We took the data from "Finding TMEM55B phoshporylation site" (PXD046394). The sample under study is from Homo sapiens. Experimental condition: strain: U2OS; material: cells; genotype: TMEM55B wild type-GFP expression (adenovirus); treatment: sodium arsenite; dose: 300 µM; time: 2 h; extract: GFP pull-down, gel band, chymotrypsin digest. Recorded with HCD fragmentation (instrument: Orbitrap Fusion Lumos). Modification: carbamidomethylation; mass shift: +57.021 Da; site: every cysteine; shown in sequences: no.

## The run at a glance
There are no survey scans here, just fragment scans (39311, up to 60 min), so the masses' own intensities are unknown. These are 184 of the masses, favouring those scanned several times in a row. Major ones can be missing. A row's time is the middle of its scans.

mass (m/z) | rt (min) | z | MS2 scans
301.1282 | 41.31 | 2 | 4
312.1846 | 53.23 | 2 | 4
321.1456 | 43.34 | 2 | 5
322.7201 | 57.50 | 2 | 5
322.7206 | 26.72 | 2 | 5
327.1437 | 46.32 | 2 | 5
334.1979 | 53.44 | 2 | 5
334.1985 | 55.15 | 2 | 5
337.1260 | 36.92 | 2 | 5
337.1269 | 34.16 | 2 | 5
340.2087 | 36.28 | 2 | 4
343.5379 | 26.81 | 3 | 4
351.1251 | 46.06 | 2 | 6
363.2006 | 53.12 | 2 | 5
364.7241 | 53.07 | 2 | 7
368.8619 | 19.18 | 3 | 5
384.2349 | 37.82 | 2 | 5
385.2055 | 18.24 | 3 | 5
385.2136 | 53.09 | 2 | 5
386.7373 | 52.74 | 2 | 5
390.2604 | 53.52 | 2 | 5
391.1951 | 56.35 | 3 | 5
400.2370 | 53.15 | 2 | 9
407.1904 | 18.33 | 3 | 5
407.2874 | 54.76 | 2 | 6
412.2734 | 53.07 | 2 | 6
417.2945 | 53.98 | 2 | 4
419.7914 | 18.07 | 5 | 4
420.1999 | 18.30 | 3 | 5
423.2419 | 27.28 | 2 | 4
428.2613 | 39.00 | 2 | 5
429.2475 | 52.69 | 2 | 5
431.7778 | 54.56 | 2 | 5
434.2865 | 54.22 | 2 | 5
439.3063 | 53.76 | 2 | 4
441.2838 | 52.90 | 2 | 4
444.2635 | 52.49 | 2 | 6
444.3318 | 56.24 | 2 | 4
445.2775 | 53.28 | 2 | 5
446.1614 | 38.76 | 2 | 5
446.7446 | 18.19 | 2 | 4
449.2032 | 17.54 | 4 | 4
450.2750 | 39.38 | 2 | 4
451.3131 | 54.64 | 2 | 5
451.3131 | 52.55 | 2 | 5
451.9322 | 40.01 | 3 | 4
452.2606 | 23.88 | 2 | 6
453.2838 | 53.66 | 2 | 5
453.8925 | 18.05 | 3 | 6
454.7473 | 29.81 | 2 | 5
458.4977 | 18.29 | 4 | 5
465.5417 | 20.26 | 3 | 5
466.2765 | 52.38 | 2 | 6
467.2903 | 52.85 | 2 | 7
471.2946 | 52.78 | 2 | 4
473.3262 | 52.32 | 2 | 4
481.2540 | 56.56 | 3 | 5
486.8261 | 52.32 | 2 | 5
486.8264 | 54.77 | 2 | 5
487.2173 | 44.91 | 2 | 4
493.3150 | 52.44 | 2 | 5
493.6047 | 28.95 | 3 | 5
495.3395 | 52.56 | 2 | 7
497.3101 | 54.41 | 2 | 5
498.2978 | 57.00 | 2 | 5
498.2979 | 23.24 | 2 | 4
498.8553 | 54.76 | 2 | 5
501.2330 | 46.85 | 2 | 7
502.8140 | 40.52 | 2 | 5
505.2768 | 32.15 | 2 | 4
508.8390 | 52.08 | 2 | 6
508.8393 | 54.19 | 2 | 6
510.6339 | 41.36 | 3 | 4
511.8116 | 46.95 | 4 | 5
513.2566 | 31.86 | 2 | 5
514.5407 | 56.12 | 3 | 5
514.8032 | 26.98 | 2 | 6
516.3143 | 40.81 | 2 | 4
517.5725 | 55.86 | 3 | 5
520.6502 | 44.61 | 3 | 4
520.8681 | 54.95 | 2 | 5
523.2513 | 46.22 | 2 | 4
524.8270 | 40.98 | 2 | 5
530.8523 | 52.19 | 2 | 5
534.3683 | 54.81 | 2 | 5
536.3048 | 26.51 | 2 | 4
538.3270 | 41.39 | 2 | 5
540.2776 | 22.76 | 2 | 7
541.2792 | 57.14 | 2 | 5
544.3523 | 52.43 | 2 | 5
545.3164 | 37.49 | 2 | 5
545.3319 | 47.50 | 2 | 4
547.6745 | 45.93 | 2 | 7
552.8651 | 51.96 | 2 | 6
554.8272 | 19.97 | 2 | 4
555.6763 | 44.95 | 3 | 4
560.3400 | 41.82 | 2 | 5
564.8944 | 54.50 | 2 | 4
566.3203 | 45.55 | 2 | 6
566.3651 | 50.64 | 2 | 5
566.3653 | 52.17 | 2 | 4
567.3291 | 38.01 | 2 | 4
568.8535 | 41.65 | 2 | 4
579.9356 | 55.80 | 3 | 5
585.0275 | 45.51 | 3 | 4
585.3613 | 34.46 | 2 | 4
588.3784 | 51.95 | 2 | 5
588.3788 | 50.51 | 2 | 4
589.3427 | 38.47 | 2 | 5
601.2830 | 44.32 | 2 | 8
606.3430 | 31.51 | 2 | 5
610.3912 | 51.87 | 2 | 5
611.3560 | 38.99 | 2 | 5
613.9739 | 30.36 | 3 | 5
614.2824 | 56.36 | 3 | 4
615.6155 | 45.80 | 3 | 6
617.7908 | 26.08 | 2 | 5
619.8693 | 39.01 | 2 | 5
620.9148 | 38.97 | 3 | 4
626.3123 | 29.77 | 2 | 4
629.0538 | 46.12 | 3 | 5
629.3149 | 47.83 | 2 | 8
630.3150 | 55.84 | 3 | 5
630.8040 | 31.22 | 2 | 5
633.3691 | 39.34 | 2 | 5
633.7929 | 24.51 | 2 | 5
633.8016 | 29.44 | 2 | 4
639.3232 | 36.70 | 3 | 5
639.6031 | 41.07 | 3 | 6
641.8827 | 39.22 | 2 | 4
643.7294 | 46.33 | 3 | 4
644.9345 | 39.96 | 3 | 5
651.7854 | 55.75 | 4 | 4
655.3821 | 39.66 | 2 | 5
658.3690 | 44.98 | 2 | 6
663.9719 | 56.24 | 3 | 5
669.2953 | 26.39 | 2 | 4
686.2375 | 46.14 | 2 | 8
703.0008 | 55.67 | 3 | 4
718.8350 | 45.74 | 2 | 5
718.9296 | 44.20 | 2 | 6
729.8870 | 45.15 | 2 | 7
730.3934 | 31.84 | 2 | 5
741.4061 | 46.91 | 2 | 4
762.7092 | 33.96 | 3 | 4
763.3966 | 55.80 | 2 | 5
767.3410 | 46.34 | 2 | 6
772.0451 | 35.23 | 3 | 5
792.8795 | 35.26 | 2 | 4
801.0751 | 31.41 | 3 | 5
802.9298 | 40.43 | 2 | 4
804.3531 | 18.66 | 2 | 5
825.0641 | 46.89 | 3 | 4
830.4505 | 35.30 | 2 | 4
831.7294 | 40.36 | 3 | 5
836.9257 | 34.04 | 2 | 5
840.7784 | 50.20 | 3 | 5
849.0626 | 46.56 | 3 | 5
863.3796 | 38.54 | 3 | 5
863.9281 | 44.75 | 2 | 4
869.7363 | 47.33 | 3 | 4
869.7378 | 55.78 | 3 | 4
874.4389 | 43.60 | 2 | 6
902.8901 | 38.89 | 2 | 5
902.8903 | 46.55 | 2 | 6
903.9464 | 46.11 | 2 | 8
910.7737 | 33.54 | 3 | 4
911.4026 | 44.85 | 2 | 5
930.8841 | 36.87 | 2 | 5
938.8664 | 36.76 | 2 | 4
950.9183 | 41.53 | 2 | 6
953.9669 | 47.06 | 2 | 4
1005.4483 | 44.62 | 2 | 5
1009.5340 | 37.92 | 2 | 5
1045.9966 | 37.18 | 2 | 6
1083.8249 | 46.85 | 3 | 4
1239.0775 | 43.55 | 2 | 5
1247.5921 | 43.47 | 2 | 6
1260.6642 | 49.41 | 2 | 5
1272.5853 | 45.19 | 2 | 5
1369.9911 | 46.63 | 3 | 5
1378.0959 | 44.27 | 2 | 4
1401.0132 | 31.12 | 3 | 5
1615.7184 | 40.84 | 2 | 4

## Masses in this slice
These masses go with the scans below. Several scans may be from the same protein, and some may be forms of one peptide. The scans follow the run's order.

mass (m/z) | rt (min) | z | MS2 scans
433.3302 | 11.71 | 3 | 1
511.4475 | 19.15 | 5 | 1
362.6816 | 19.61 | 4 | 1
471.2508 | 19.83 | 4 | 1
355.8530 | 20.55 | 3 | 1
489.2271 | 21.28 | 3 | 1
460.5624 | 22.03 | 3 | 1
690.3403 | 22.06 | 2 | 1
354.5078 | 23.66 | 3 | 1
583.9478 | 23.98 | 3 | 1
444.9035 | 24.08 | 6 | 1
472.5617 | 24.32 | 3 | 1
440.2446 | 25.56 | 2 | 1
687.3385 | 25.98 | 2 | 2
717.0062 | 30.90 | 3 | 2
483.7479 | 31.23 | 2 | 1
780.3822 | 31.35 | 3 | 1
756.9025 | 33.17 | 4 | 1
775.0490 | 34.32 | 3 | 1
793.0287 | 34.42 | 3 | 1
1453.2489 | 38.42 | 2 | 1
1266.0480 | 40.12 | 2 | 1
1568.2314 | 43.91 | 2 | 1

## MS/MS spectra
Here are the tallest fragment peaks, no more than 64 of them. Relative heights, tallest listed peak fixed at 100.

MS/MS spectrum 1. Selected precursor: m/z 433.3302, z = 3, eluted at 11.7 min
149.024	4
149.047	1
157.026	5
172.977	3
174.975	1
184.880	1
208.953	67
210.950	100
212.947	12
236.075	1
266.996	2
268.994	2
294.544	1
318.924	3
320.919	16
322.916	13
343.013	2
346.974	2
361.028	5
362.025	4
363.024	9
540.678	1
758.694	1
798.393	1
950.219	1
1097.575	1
Top hit: not identified

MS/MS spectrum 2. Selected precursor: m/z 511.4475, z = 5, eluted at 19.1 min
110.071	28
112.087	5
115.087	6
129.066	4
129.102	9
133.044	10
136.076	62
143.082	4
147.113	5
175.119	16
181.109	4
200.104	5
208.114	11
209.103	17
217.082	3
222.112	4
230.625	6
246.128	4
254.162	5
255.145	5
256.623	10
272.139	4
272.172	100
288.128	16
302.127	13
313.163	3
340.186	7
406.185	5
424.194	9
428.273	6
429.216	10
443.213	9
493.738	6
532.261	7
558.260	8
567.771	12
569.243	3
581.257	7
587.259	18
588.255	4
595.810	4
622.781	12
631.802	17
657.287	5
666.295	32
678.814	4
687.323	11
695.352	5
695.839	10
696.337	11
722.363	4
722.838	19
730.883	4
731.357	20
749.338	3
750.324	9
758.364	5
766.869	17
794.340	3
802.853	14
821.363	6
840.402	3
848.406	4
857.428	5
Top hit: AHSQYYAAQQAGTRPHAGDRDPR, high, 90%
Source protein: Angiomotin-like protein 2 (AMOTL2, Q9Y2J4)
Fragment assignments:
| m/z | ion |
|---|---|
| 110.071 | Imm-H |
| 112.087 | Imm-R-17 |
| 115.087 | internal AA-28 |
| 129.066 | internal AG |
| 136.076 | Imm-Y |
| 143.082 | internal AA |
| 175.119 | y1 |
| 181.109 | a2 |
| 200.104 | internal AQ |
| 209.103 | b2 |
| 254.162 | y2-18 |
| 255.145 | y2-17 |
| 272.172 | y2 |
| 406.185 | b4-18 |
| 424.194 | b4 |
| 569.243 | b5-18 |
| 587.259 | b5 |
| 750.324 | b6 |
| 758.364 | b14-18^2 |
| 821.363 | b7 |

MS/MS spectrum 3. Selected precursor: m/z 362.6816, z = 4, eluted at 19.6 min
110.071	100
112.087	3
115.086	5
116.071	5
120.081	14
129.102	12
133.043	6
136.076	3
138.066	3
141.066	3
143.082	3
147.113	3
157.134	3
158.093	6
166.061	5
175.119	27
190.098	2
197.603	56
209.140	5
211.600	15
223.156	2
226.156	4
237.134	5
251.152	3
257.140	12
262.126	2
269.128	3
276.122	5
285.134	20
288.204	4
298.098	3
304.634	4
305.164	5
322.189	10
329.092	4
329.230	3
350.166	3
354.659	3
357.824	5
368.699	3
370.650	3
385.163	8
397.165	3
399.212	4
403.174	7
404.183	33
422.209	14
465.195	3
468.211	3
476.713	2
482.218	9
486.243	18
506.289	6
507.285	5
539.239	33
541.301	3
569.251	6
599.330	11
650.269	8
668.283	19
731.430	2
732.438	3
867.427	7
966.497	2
Top hit: LACHVMHLSSHR, very high, 99%
Source protein: tRNA (34-2'-O)-methyltransferase regulator WDR6 (WDR6, Q9NNW5)
Fragment assignments:
| m/z | ion |
|---|---|
| 110.071 | Imm-H |
| 112.087 | Imm-R-17 |
| 133.043 | Imm-C(cam) |
| 157.134 | a2 |
| 158.093 | y1-17 |
| 175.119 | y1 |
| 368.699 | y6^2 |
| 397.165 | internal CHV |
| 399.212 | y3 |
| 482.218 | b4 |
| 486.243 | y4 |
| 599.330 | y5 |
| 867.427 | y7 |
| 966.497 | y8 |

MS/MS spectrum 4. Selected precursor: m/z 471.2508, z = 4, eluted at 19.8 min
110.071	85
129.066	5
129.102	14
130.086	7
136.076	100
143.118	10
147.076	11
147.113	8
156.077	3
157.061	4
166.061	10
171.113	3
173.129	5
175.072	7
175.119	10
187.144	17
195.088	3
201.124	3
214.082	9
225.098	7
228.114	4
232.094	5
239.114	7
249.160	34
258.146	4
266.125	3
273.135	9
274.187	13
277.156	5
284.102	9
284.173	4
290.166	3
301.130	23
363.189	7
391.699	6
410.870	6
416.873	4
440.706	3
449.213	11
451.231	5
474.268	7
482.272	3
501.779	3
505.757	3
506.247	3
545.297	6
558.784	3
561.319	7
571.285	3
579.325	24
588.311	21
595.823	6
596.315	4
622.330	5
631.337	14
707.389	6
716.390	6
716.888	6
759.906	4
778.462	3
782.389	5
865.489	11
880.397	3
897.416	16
Top hit: YLSSGIATSHSAKPPTHK, very high, 99%
Source protein: StAR-related lipid transfer protein 3 (STARD3, Q14849)
Fragment assignments:
| m/z | ion |
|---|---|
| 110.071 | Imm-H |
| 129.102 | y1-18 |
| 130.086 | y1-17 |
| 136.076 | Imm-Y |
| 143.118 | internal GI-28 |
| 147.076 | internal SS-28 |
| 147.113 | y1 |
| 157.061 | internal SS-18 |
| 171.113 | internal GI |
| 173.129 | internal LS-28 |
| 175.072 | internal SS |
| 201.124 | internal LS |
| 214.082 | internal SSG-18 |
| 225.098 | internal SH |
| 232.094 | internal SSG |
| 239.114 | internal TH |
| 249.160 | a2 |
| 258.146 | internal SGI |
| 277.156 | b2 |
| 284.173 | y2 |
| 290.166 | y5^2 |
| 482.272 | y4 |
| 501.779 | y9^2 |
| 545.297 | y10^2 |
| 561.319 | y5-18 |
| 579.325 | y5 |
| 595.823 | y11^2 |
| 622.330 | y12-18^2 |
| 631.337 | y12^2 |
| 707.389 | y14-18^2 |
| 716.390 | y14^2 |
| 716.888 | y14^2 M+1 |
| 759.906 | y15^2 |
| 778.462 | y7 |
| 865.489 | y8 |

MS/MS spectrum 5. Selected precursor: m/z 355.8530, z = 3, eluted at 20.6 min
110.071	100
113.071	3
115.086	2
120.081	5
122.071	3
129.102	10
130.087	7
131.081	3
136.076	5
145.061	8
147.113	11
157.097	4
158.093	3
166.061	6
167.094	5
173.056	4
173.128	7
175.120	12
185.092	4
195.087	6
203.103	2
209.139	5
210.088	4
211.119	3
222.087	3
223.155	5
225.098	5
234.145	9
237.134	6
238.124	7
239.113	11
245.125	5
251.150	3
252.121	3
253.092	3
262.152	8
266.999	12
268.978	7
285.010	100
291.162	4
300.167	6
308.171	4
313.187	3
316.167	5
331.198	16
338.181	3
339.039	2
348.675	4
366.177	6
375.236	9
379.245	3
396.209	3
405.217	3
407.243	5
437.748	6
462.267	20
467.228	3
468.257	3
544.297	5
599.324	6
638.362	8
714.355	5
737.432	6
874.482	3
Top hit: THIDHSLSR, very high, 99%
Source protein: Methionine--tRNA ligase, cytoplasmic (MARS1, P56192)
Fragment assignments:
| m/z | ion |
|---|---|
| 110.071 | Imm-H |
| 158.093 | y1-17 |
| 175.120 | y1 |
| 211.119 | a2 |
| 239.113 | b2 |
| 245.125 | y2-17 |
| 262.152 | y2 |
| 291.162 | y5-18^2 |
| 300.167 | y5^2 |
| 338.181 | internal HSL |
| 348.675 | y6-18^2 |
| 366.177 | internal HID |
| 375.236 | y3 |
| 405.217 | y7-18^2 |
| 462.267 | y4 |
| 467.228 | b4 |
| 599.324 | y5 |
| 714.355 | y6 |

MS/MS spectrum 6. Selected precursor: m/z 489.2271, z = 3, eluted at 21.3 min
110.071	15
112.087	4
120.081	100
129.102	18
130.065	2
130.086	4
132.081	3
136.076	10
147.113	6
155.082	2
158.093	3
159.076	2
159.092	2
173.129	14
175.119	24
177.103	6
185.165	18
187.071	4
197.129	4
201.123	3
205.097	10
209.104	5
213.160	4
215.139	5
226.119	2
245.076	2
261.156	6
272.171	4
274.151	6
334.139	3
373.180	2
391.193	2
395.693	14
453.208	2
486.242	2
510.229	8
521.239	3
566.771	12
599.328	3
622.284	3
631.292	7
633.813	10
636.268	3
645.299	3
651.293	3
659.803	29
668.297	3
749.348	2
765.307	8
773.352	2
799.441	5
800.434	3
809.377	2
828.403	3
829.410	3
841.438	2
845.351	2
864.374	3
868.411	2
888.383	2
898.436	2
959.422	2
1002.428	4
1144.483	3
Top hit: FGEINDQDRTDR, very high, 99%
Source protein: Protein arginine N-methyltransferase 7 (PRMT7, Q9NVM4)
Fragment assignments:
| m/z | ion |
|---|---|
| 112.087 | Imm-R-17 |
| 120.081 | Imm-F |
| 158.093 | y1-17 |
| 159.076 | internal GE-28 |
| 175.119 | y1 |
| 177.103 | a2 |
| 187.071 | internal GE |
| 205.097 | b2 |
| 274.151 | y4^2 |
| 334.139 | b3 |
| 373.180 | y3-18 |
| 391.193 | y3 |
| 395.693 | y6^2 |
| 453.208 | y7^2 |
| 510.229 | y8^2 |
| 566.771 | y9^2 |
| 622.284 | y10-18^2 |
| 631.292 | y10^2 |
| 645.299 | y5-17 |
| 651.293 | y11-17^2 |
| 659.803 | y11^2 |
| 773.352 | y6-17 |
| 888.383 | y7-17 |
| 1002.428 | y8-17 |
Further peaks fit a co-eluting peptide: LVEDMENK (2+, m/z 489.23): y1 147.113, b2 213.160, y2 261.156, y4 521.239, y5 636.268, y6 765.307, y7 864.374

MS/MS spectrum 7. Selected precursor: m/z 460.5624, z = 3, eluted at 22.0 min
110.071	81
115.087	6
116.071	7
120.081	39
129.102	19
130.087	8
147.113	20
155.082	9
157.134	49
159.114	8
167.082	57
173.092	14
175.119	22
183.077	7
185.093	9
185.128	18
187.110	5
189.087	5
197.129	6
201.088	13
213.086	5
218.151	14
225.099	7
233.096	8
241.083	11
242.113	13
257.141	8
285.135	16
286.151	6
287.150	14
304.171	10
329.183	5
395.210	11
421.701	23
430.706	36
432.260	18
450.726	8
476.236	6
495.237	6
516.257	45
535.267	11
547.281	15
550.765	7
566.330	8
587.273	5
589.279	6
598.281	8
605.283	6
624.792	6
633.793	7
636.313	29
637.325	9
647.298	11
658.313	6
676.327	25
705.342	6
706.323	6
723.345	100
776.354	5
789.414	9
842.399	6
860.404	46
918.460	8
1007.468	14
Top hit: LASTFHSTSCLR, very high, 99%
Source protein: Ubiquitin-associated protein 1 (UBAP1, Q9NZ09)
Fragment assignments:
| m/z | ion |
|---|---|
| 110.071 | Imm-H |
| 120.081 | Imm-F |
| 157.134 | a2 |
| 175.119 | y1 |
| 185.128 | b2 |
| 189.087 | internal ST |
| 225.099 | internal HS |
| 257.141 | internal FH-28 |
| 285.135 | internal FH |
| 421.701 | y7-18^2 |
| 430.706 | y7^2 |
| 495.237 | y8-18^2 |
| 535.267 | y4 |
| 589.279 | y10-18^2 |
| 598.281 | y10^2 |
| 624.792 | y11-18^2 |
| 633.793 | y11^2 |
| 636.313 | y5 |
| 705.342 | y6-18 |
| 706.323 | y6-17 |
| 723.345 | y6 |
| 842.399 | y7-18 |
| 860.404 | y7 |
| 1007.468 | y8 |

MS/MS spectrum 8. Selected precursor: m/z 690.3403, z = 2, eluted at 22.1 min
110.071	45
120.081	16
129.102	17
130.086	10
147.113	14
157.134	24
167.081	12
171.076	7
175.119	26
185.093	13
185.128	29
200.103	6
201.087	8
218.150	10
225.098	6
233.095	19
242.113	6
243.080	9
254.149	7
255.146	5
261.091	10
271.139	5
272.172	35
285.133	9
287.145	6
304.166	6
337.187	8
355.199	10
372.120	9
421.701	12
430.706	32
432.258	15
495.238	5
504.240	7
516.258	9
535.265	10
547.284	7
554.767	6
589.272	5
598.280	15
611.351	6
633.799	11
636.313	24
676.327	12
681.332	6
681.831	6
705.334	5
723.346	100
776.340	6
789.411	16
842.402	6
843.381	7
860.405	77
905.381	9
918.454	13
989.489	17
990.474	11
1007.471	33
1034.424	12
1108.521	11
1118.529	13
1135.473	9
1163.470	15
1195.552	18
Same neutral mass as scan 7, in a different charge state and at about the same time. Recurring here: scan 7's y4, y5, y6, y7, y7^2, y8, y10^2 and y11^2.
Top hit: LASTFHSTSCLR, very high, 99%
Source protein: Ubiquitin-associated protein 1 (UBAP1, Q9NZ09)
Fragment assignments:
| m/z | ion |
|---|---|
| 110.071 | Imm-H |
| 120.081 | Imm-F |
| 157.134 | a2 |
| 175.119 | y1 |
| 185.128 | b2 |
| 225.098 | internal HS |
| 254.149 | b3-18 |
| 285.133 | internal FH |
| 355.199 | b4-18 |
| 421.701 | y7-18^2 |
| 430.706 | y7^2 |
| 495.238 | y8-18^2 |
| 504.240 | y8^2 |
| 535.265 | y4 |
| 554.767 | y9^2 |
| 589.272 | y10-18^2 |
| 598.280 | y10^2 |
| 633.799 | y11^2 |
| 636.313 | y5 |
| 681.332 | precursor-18^2 |
| 681.831 | precursor-17^2 |
| 705.334 | y6-18 |
| 723.346 | y6 |
| 842.402 | y7-18 |
| 843.381 | y7-17 |
| 860.405 | y7 |
| 1007.471 | y8 |
| 1108.521 | y9 |
| 1195.552 | y10 |
Further peaks fit a co-eluting peptide: EMEAELEDERK (2+, m/z 689.81): y1 147.113, b2 261.091, y3 432.258, y4 547.284, y5 676.327, y6 789.411, y7 918.454, y8 989.489, y9 1118.529

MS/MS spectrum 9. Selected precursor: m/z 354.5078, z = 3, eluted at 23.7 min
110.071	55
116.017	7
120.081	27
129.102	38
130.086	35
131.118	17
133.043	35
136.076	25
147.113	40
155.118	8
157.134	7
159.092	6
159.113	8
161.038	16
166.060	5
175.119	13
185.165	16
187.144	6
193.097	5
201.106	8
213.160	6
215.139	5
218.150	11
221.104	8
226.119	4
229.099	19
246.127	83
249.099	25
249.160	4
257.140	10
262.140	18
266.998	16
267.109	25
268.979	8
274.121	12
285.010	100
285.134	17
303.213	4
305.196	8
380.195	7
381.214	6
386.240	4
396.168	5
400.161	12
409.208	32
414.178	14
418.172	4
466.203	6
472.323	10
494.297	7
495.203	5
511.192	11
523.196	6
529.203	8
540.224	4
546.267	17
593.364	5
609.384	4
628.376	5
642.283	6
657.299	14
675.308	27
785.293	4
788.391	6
Top hit: LCIEHFDK, very high, 99%
Source protein: Zinc transporter ZIP10 (SLC39A10, Q9ULF5)
Fragment assignments:
| m/z | ion |
|---|---|
| 110.071 | Imm-H |
| 120.081 | Imm-F |
| 129.102 | y1-18 |
| 130.086 | y1-17 |
| 133.043 | Imm-C(cam) |
| 147.113 | y1 |
| 246.127 | a2 |
| 262.140 | y2 |
| 274.121 | b2 |
| 380.195 | internal IEH |
| 396.168 | internal EHF-18 |
| 400.161 | internal HFD |
| 409.208 | y3 |
| 414.178 | internal EHF |
| 466.203 | y7-17^2 |
| 529.203 | internal EHFD |
| 540.224 | internal CIEH |
| 546.267 | y4 |
| 657.299 | y5-18 |
| 675.308 | y5 |
| 788.391 | y6 |

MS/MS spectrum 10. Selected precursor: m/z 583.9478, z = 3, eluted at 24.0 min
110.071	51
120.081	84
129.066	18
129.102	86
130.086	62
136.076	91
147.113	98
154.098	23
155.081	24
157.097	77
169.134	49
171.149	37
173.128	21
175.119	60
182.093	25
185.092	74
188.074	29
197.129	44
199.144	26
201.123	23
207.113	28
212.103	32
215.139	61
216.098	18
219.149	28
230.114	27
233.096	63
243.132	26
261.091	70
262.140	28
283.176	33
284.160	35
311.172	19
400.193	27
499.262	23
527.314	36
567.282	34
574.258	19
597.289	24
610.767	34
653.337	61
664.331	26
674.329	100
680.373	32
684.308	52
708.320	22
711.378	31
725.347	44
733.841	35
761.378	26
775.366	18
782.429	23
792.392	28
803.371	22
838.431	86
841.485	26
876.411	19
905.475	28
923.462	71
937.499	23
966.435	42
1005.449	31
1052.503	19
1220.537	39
Top hit: SPVVFSQEDDREVDK, very high, 99%
Source protein: Histamine H1 receptor (HRH1, P35367)
Fragment assignments:
| m/z | ion |
|---|---|
| 120.081 | Imm-F |
| 129.102 | y1-18 |
| 130.086 | y1-17 |
| 147.113 | y1 |
| 157.097 | a2 |
| 185.092 | b2 |
| 262.140 | y2 |
| 284.160 | b3 |
| 610.767 | y10^2 |
| 684.308 | y11^2 |
| 733.841 | y12^2 |
| 761.378 | y6 |
| 876.411 | y7 |
| 1005.449 | y8 |
| 1220.537 | y10 |

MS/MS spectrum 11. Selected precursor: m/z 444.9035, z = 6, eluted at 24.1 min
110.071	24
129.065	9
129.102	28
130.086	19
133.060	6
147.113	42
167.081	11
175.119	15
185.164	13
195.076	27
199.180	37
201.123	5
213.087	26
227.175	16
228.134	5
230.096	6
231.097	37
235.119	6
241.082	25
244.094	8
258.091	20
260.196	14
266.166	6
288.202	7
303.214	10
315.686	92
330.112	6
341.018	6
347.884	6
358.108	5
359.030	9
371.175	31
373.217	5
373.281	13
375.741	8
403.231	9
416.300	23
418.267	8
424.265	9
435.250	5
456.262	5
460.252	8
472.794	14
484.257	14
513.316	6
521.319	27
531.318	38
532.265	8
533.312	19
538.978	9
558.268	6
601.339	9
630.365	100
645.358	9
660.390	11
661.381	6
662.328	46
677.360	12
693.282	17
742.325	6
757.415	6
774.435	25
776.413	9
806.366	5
Top hit: ELSHEDLEPPPEHIPPPPRPPKR, high, 90%
Source protein: Tyrosine-protein phosphatase non-receptor type 1 (PTPN1, P18031)
Fragment assignments:
| m/z | ion |
|---|---|
| 110.071 | Imm-H |
| 175.119 | y1 |
| 303.214 | y2 |
| 347.884 | y9^3 |
| 375.741 | y6^2 |
| 424.265 | y7^2 |
| 472.794 | y8^2 |
| 521.319 | y9^2 |
| 538.978 | y14^3 |
| 693.282 | b6-18 |
| 806.366 | b7-18 |

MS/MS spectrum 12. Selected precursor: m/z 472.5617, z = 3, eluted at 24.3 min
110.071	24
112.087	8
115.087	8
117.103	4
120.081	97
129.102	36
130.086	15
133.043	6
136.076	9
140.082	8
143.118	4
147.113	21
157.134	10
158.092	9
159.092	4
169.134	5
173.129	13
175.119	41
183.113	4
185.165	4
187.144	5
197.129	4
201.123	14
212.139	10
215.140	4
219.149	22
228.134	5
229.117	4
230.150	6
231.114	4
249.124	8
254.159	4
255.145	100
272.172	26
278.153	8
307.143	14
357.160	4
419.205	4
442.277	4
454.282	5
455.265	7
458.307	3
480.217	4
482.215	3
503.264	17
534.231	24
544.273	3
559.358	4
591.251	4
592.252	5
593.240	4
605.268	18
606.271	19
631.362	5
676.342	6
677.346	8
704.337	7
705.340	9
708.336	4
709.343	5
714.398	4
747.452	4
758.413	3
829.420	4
Top hit: FVEFDM[Oxidation]KPVCK, high, 90%
Source protein: LIM and senescent cell antigen-like-containing domain protein 1 (LIMS1, P48059) (or a close relative)
Fragment assignments:
| m/z | ion |
|---|---|
| 120.081 | Imm-F |
| 129.102 | y1-18 |
| 130.086 | y1-17 |
| 133.043 | Imm-C(cam) |
| 147.113 | y1 |
| 219.149 | a2 |
| 307.143 | y2 |
| 357.160 | internal PVC |
| 503.264 | y4 |
| 631.362 | y5 |
| 708.336 | precursor^2 |
| 714.398 | y6-64 |
| 829.420 | y7-64 |

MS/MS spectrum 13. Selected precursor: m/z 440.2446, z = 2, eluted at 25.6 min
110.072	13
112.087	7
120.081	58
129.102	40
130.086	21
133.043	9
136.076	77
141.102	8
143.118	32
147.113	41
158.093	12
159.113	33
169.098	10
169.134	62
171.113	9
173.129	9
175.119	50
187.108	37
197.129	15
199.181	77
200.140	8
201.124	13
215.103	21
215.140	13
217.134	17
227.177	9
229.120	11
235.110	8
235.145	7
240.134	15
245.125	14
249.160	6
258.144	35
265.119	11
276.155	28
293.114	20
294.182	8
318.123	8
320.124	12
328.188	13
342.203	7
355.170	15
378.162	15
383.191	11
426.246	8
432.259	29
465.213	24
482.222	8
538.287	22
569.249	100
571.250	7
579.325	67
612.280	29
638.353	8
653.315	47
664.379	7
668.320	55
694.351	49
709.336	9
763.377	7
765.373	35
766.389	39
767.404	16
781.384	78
Top hit: LLDVYEK, very high, 98%
Source protein: F-box only protein 17 (FBXO17, Q96EF6)
Fragment assignments:
| m/z | ion |
|---|---|
| 129.102 | y1-18 |
| 130.086 | y1-17 |
| 136.076 | Imm-Y |
| 147.113 | y1 |
| 199.181 | a2 |
| 227.177 | b2 |
| 258.144 | y2-18 |
| 276.155 | y2 |
| 328.188 | internal LDV |
| 342.203 | b3 |
| 538.287 | y4 |
| 653.315 | y5 |

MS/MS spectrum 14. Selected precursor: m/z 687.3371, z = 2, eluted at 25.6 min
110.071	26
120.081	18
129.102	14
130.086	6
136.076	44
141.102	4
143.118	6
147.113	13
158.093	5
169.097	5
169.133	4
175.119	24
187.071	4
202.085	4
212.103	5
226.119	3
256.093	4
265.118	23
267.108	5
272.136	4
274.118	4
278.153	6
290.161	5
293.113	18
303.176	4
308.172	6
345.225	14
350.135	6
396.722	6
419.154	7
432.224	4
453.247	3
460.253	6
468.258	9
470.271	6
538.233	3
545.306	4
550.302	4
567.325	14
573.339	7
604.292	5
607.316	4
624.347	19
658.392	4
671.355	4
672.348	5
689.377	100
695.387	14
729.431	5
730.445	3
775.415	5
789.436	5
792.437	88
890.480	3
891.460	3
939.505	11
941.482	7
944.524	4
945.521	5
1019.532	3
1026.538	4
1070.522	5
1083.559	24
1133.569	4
Top hit: GDAGENTALLEAGR, high, 90%
Source protein: E3 ubiquitin-protein ligase RNF149 (RNF149, Q8NC42)
Fragment assignments:
| m/z | ion |
|---|---|
| 158.093 | y1-17 |
| 175.119 | y1 |
| 303.176 | y3 |
| 432.224 | y4 |
| 545.306 | y5 |
| 658.392 | y6 |
| 729.431 | y7 |
| 944.524 | y9 |
Further peaks fit a co-eluting peptide: YEGSFPAGPPPTR (2+, m/z 688.34): b2 293.113, b3 350.135, y5 567.325, y6 624.347, y7 695.387, y8 792.437, y9 939.505, y10 1026.538, y11 1083.559

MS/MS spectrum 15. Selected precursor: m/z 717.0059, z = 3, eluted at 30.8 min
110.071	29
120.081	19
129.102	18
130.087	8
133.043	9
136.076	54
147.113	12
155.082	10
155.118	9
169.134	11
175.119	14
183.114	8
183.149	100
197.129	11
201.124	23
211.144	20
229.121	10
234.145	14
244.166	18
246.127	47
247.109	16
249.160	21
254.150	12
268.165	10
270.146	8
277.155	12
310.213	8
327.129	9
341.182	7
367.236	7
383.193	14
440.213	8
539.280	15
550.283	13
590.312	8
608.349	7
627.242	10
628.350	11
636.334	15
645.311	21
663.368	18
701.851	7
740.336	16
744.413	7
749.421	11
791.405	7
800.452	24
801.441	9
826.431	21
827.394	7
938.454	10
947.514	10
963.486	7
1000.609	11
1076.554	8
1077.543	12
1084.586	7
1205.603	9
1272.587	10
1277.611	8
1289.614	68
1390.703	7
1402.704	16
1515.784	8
Top hit: CLPSNEDKEEFPLCALAR, high, 90%
Source protein: F-box only protein 17 (FBXO17, Q96EF6)
Fragment assignments:
| m/z | ion |
|---|---|
| 120.081 | Imm-F |
| 133.043 | a1 |
| 175.119 | y1 |
| 246.127 | a2 |
| 590.312 | y5 |
| 800.452 | y7 |
| 938.454 | y16^2 |
| 947.514 | y8 |
| 1076.554 | y9 |
| 1205.603 | y10 |

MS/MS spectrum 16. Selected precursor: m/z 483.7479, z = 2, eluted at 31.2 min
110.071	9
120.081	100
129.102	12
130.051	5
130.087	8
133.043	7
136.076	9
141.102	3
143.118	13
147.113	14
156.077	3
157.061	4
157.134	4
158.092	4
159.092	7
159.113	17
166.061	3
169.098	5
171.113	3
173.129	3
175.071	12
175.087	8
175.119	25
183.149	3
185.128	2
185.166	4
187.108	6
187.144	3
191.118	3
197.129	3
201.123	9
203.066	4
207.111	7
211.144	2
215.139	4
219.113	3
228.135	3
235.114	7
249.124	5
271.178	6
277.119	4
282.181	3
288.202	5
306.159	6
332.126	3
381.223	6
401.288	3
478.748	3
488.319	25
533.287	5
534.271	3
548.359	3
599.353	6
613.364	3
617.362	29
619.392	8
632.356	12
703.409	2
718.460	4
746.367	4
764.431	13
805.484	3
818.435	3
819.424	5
Top hit: DSFESILR, very high, 99%
Source protein: Putative pre-mRNA-splicing factor ATP-dependent RNA helicase DHX32 (DHX32, Q7L7V1)
Fragment assignments:
| m/z | ion |
|---|---|
| 120.081 | Imm-F |
| 158.092 | y1-17 |
| 173.129 | internal SI-28 |
| 175.071 | a2 |
| 175.119 | y1 |
| 201.123 | internal SI |
| 203.066 | b2 |
| 249.124 | internal FE-28 |
| 271.178 | y2-17 |
| 277.119 | internal FE |
| 288.202 | y2 |
| 332.126 | b3-18 |
| 401.288 | y3 |
| 488.319 | y4 |
| 599.353 | y5-18 |
| 617.362 | y5 |
| 764.431 | y6 |

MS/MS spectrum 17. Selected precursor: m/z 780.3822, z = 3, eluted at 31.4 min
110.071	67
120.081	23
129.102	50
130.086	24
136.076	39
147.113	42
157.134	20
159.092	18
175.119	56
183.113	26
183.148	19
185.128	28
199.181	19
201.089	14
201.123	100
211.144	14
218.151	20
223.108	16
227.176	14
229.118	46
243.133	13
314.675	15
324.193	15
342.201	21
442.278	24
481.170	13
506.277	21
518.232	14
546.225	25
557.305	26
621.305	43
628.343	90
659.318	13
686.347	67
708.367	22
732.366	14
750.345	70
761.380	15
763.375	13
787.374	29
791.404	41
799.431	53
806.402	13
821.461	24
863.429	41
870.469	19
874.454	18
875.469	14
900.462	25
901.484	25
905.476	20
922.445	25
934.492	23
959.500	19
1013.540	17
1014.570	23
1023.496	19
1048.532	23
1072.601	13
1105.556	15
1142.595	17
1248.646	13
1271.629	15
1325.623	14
Top hit: EVLLLHNNDQDNALEDLM[Oxidation]AR, high, 90%
Source protein: Ubiquitin-associated protein 1 (UBAP1, Q9NZ09)
Fragment assignments:
| m/z | ion |
|---|---|
| 110.071 | Imm-H |
| 175.119 | y1 |
| 201.123 | a2 |
| 229.118 | b2 |
| 324.193 | b3-18 |
| 342.201 | b3 |
| 442.278 | y4-64 |
| 506.277 | y4 |
| 557.305 | y5-64 |
| 621.305 | y5 |
| 686.347 | y6-64 |
| 750.345 | y6 |
| 799.431 | y7-64 |
| 863.429 | y7 |
| 870.469 | y8-64 |
| 1048.532 | b9 |
| 1105.556 | y19^2 |

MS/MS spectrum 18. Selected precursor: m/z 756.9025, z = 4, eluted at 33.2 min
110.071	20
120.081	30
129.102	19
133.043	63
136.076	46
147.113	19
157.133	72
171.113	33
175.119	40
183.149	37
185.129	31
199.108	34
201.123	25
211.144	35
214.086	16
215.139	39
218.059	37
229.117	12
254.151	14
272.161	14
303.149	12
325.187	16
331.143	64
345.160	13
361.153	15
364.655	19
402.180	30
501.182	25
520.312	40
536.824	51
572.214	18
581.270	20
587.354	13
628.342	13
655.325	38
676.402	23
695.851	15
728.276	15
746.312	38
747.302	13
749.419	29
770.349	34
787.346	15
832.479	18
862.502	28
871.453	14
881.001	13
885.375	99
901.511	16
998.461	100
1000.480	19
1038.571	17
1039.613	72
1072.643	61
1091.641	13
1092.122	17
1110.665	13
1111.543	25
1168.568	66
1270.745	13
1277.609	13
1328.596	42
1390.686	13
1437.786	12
Top hit: THSTATM[Oxidation]PPPINPILASLQHNSILTPTR, high, 90%
Source protein: Ubiquitin-associated protein 1 (UBAP1, Q9NZ09)
Fragment assignments:
| m/z | ion |
|---|---|
| 110.071 | Imm-H |
| 175.119 | y1 |
| 364.655 | b7-18^2 |
| 581.270 | b6-18 |
| 587.354 | y5 |
| 746.312 | b7 |
| 832.479 | y15^2 |
| 881.001 | y16^2 |
| 901.511 | y8 |
| 1038.571 | y9 |
| 1437.786 | y13 |
Further peaks fit a co-eluting peptide: AICGLIDDYSMVR (2+, m/z 756.86): b2 185.129, b3 345.160, b4 402.180, y5 655.325, y6 770.349, y7 885.375, y8 998.461, y9 1111.543, y10 1168.568, y11 1328.596

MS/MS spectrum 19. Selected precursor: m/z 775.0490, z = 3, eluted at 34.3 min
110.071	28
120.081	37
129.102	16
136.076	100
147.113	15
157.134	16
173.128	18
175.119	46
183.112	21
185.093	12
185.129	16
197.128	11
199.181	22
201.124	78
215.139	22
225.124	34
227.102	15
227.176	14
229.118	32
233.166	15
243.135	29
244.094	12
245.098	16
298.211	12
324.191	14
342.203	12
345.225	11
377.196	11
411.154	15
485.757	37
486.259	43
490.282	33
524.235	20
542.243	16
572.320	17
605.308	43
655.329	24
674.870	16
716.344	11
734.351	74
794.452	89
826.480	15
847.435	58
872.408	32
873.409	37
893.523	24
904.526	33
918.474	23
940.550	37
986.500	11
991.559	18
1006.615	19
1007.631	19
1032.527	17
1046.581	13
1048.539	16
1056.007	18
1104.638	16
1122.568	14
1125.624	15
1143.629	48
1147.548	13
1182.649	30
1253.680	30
Against scan 17, this peptide measures about 16.00 Da lighter. Shared peaks include that scan's b2, b3, b9 and y1. Moved by the same mass: that scan's y4 to 490.282, y5 to 605.308, y6 to 734.351, y7 to 847.435.
Top hit: EVLLLHNNDQDNALEDLMAR, very high, 99%
Source protein: Ubiquitin-associated protein 1 (UBAP1, Q9NZ09)
Fragment assignments:
| m/z | ion |
|---|---|
| 110.071 | Imm-H |
| 175.119 | y1 |
| 201.124 | a2 |
| 229.118 | b2 |
| 324.191 | b3-18 |
| 342.203 | b3 |
| 377.196 | y3 |
| 490.282 | y4 |
| 605.308 | y5 |
| 716.344 | y6-18 |
| 734.351 | y6 |
| 847.435 | y7 |
| 918.474 | y8 |
| 1048.539 | b9 |
| 1147.548 | y10 |
Further peaks fit a co-eluting peptide: DPESLLVPAPLSGPR (2+, m/z 774.42): b5 542.243, b6 655.329, y8 794.452, y9 893.523

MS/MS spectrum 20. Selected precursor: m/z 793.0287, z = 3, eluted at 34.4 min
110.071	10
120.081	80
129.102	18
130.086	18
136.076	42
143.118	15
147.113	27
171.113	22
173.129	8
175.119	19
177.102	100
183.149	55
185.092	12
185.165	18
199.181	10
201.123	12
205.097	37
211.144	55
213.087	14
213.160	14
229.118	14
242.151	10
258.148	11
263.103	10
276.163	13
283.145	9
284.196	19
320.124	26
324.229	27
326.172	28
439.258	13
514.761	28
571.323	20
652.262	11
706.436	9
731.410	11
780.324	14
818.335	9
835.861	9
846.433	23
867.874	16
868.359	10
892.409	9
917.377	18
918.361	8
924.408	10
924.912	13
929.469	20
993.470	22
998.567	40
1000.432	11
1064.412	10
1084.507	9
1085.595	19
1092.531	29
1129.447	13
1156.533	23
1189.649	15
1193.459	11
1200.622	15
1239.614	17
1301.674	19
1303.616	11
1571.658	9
Top hit: GFDPLLVEEALEM[Oxidation]HQCSEEK, very high, 99%
Source protein: Ubiquitin-associated protein 1 (UBAP1, Q9NZ09)
Fragment assignments:
| m/z | ion |
|---|---|
| 110.071 | Imm-H |
| 120.081 | Imm-F |
| 129.102 | y1-18 |
| 130.086 | y1-17 |
| 147.113 | y1 |
| 177.102 | a2 |
| 205.097 | b2 |
| 258.148 | y2-18 |
| 320.124 | b3 |
| 324.229 | internal PLL |
| 326.172 | internal DPL |
| 439.258 | internal DPLL |
| 652.262 | y5 |
| 780.324 | y6 |
| 818.335 | y13^2 |
| 867.874 | y14^2 |
| 892.409 | y15-64^2 |
| 917.377 | y7 |
| 924.408 | y15^2 |
| 924.912 | y15^2 M+1 |
| 1064.412 | y8 |
| 1193.459 | y9 |
| 1571.658 | y13-64 |
Further peaks fit a co-eluting peptide: GLLTDSPAATVLAEAR (2+, m/z 792.93): b2 171.113, y1 175.119, b3 284.196, y10 998.567, y11 1085.595, y12 1200.622, y13 1301.674

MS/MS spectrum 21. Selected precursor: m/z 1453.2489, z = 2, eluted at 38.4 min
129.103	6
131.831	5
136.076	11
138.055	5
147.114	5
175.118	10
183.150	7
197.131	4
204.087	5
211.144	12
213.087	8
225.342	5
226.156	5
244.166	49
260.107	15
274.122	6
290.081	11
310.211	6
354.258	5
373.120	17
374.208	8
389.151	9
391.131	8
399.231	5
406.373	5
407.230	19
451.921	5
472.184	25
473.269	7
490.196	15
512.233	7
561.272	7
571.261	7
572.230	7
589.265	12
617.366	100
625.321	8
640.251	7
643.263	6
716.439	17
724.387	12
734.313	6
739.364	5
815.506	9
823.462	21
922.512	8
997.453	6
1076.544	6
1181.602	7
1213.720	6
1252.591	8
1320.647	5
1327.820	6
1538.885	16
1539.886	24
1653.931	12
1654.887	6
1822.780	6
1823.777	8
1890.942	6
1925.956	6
Top hit: VCETVYQGSNLNPDLGELVVVPLYPK via the M+2 peak, high, 85%
Source protein: Putative pre-mRNA-splicing factor ATP-dependent RNA helicase DHX32 (DHX32, Q7L7V1)
Fragment assignments:
| m/z | ion |
|---|---|
| 129.103 | y1-18 |
| 136.076 | Imm-Y |
| 147.114 | y1 |
| 183.150 | internal PL-28 |
| 197.131 | internal VP |
| 211.144 | internal PL |
| 213.087 | internal PD |
| 226.156 | y2-18 |
| 244.166 | y2 |
| 260.107 | b2 |
| 290.081 | internal CE |
| 310.211 | internal VPL |
| 373.120 | internal CET-18 |
| 374.208 | internal PLY |
| 389.151 | b3 |
| 391.131 | internal CET |
| 407.230 | y3 |
| 472.184 | b4-18 |
| 490.196 | b4 |
| 512.233 | internal PDLGE |
| 561.272 | a5 |
| 571.261 | b5-18 |
| 589.265 | b5 |
| 617.366 | y5 |
| 625.321 | internal PDLGEL |
| 716.439 | y6 |
| 734.313 | b6-18 |
| 815.506 | y7 |
| 1213.720 | y11 |
| 1538.885 | y14 |
| 1539.886 | y14 M+1 |

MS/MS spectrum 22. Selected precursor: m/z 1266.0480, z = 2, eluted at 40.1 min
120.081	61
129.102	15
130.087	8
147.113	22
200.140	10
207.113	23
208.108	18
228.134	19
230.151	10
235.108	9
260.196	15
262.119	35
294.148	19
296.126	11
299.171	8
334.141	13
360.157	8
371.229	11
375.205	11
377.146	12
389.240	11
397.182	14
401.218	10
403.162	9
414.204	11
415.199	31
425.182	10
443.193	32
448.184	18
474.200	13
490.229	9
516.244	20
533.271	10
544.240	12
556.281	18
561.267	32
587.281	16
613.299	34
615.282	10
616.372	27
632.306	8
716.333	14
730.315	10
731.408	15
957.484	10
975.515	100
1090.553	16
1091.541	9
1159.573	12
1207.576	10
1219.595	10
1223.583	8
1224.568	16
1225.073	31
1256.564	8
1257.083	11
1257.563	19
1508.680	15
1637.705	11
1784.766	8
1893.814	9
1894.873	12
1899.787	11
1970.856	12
Top hit: ADFNLADFECEEDPFDNLELK, very high, 99%
Source protein: Ubiquitin-associated protein 1 (UBAP1, Q9NZ09)
Fragment assignments:
| m/z | ion |
|---|---|
| 120.081 | Imm-F |
| 129.102 | y1-18 |
| 130.087 | y1-17 |
| 147.113 | y1 |
| 200.140 | internal NL-28 |
| 228.134 | internal NL |
| 260.196 | y2 |
| 262.119 | internal FN |
| 299.171 | internal NLA |
| 334.141 | b3 |
| 360.157 | internal DPF |
| 371.229 | y3-18 |
| 375.205 | internal FNL |
| 377.146 | internal DFN |
| 389.240 | y3 |
| 448.184 | b4 |
| 474.200 | internal PFDN |
| 490.229 | internal DFNL |
| 533.271 | a5 |
| 544.240 | b5-17 |
| 561.267 | b5 |
| 587.281 | internal PFDNL |
| 615.282 | b6-17 |
| 616.372 | y5 |
| 632.306 | b6 |
| 730.315 | b7-17 |
| 731.408 | y6 |
| 975.515 | y8 |
| 1090.553 | y9 |
| 1219.595 | y10 |
| 1508.680 | y12 |
| 1637.705 | y13 |
| 1784.766 | y14 |
| 1899.787 | y15 |
| 1970.856 | y16 |

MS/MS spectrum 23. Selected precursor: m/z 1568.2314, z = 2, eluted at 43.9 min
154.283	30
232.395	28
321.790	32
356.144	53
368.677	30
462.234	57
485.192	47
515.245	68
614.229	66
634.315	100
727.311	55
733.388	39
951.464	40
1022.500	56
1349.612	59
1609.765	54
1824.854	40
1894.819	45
Top hit: AVTNEPEEEELATLSEEEIAM[Oxidation]AVTAWEK, high, 90%
Source protein: Methionine--tRNA ligase, cytoplasmic (MARS1, P56192)
Fragment assignments:
| m/z | ion |
|---|---|
| 356.144 | internal EPE |
| 462.234 | y3 |
| 515.245 | b5 |
| 614.229 | internal PEEEE |
| 634.315 | y5 |
| 727.311 | internal PEEEEL |
| 733.388 | y6 |
| 951.464 | y8 |
| 1022.500 | y9 |
| 1609.765 | y14 |

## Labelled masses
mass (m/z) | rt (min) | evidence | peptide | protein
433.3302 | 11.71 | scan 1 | unlabelled | -
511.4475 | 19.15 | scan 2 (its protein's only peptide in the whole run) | AHSQYYAAQQAGTRPHAGDRDPR | AMOTL2 (rests on one peptide)
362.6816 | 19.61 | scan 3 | LACHVMHLSSHR | WDR6
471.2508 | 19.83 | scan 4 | YLSSGIATSHSAKPPTHK | STARD3
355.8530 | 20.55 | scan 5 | THIDHSLSR | MARS1
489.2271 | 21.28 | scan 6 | FGEINDQDRTDR | PRMT7
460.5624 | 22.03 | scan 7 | LASTFHSTSCLR | UBAP1
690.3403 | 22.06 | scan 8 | LASTFHSTSCLR | UBAP1
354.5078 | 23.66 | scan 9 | LCIEHFDK | SLC39A10
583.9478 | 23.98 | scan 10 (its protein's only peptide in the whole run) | SPVVFSQEDDREVDK | HRH1 (rests on one peptide)
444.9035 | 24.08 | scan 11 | ELSHEDLEPPPEHIPPPPRPPKR | PTPN1
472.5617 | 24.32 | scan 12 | FVEFDM[Oxidation]KPVCK | LIMS1 (or a close relative)
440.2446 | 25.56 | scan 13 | LLDVYEK | FBXO17
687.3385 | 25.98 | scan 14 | GDAGENTALLEAGR | RNF149
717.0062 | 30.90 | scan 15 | CLPSNEDKEEFPLCALAR | FBXO17
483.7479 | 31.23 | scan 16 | DSFESILR | DHX32
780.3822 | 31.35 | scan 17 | EVLLLHNNDQDNALEDLM[Oxidation]AR | UBAP1
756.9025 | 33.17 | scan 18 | THSTATM[Oxidation]PPPINPILASLQHNSILTPTR | UBAP1
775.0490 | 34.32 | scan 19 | EVLLLHNNDQDNALEDLMAR | UBAP1
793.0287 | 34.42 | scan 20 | GFDPLLVEEALEM[Oxidation]HQCSEEK | UBAP1
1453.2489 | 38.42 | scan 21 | VCETVYQGSNLNPDLGELVVVPLYPK via the M+2 peak | DHX32
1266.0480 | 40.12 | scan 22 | ADFNLADFECEEDPFDNLELK | UBAP1
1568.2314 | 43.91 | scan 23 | AVTNEPEEEELATLSEEEIAM[Oxidation]AVTAWEK | MARS1

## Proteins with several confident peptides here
- Scans 5 and 23: 2 peptides of Methionine--tRNA ligase, cytoplasmic (MARS1, P56192). These scans cover residues 122-130 and 215-242 of its 900 residues.
- Scans 7, 8, 17, 18, 19, 20 and 22: 5 peptides of Ubiquitin-associated protein 1 (UBAP1, Q9NZ09). These scans cover residues 107-134, 152-172, 283-294, 437-456 and 479-498 of its 502 residues.
- Scans 13 and 15: 2 peptides of F-box only protein 17 (FBXO17, Q96EF6). These scans cover residues 81-98 and 203-209 of its 278 residues.
- Scans 16 and 21: 2 peptides of Putative pre-mRNA-splicing factor ATP-dependent RNA helicase DHX32 (DHX32, Q7L7V1). These scans cover residues 254-261 and 288-313 of its 743 residues.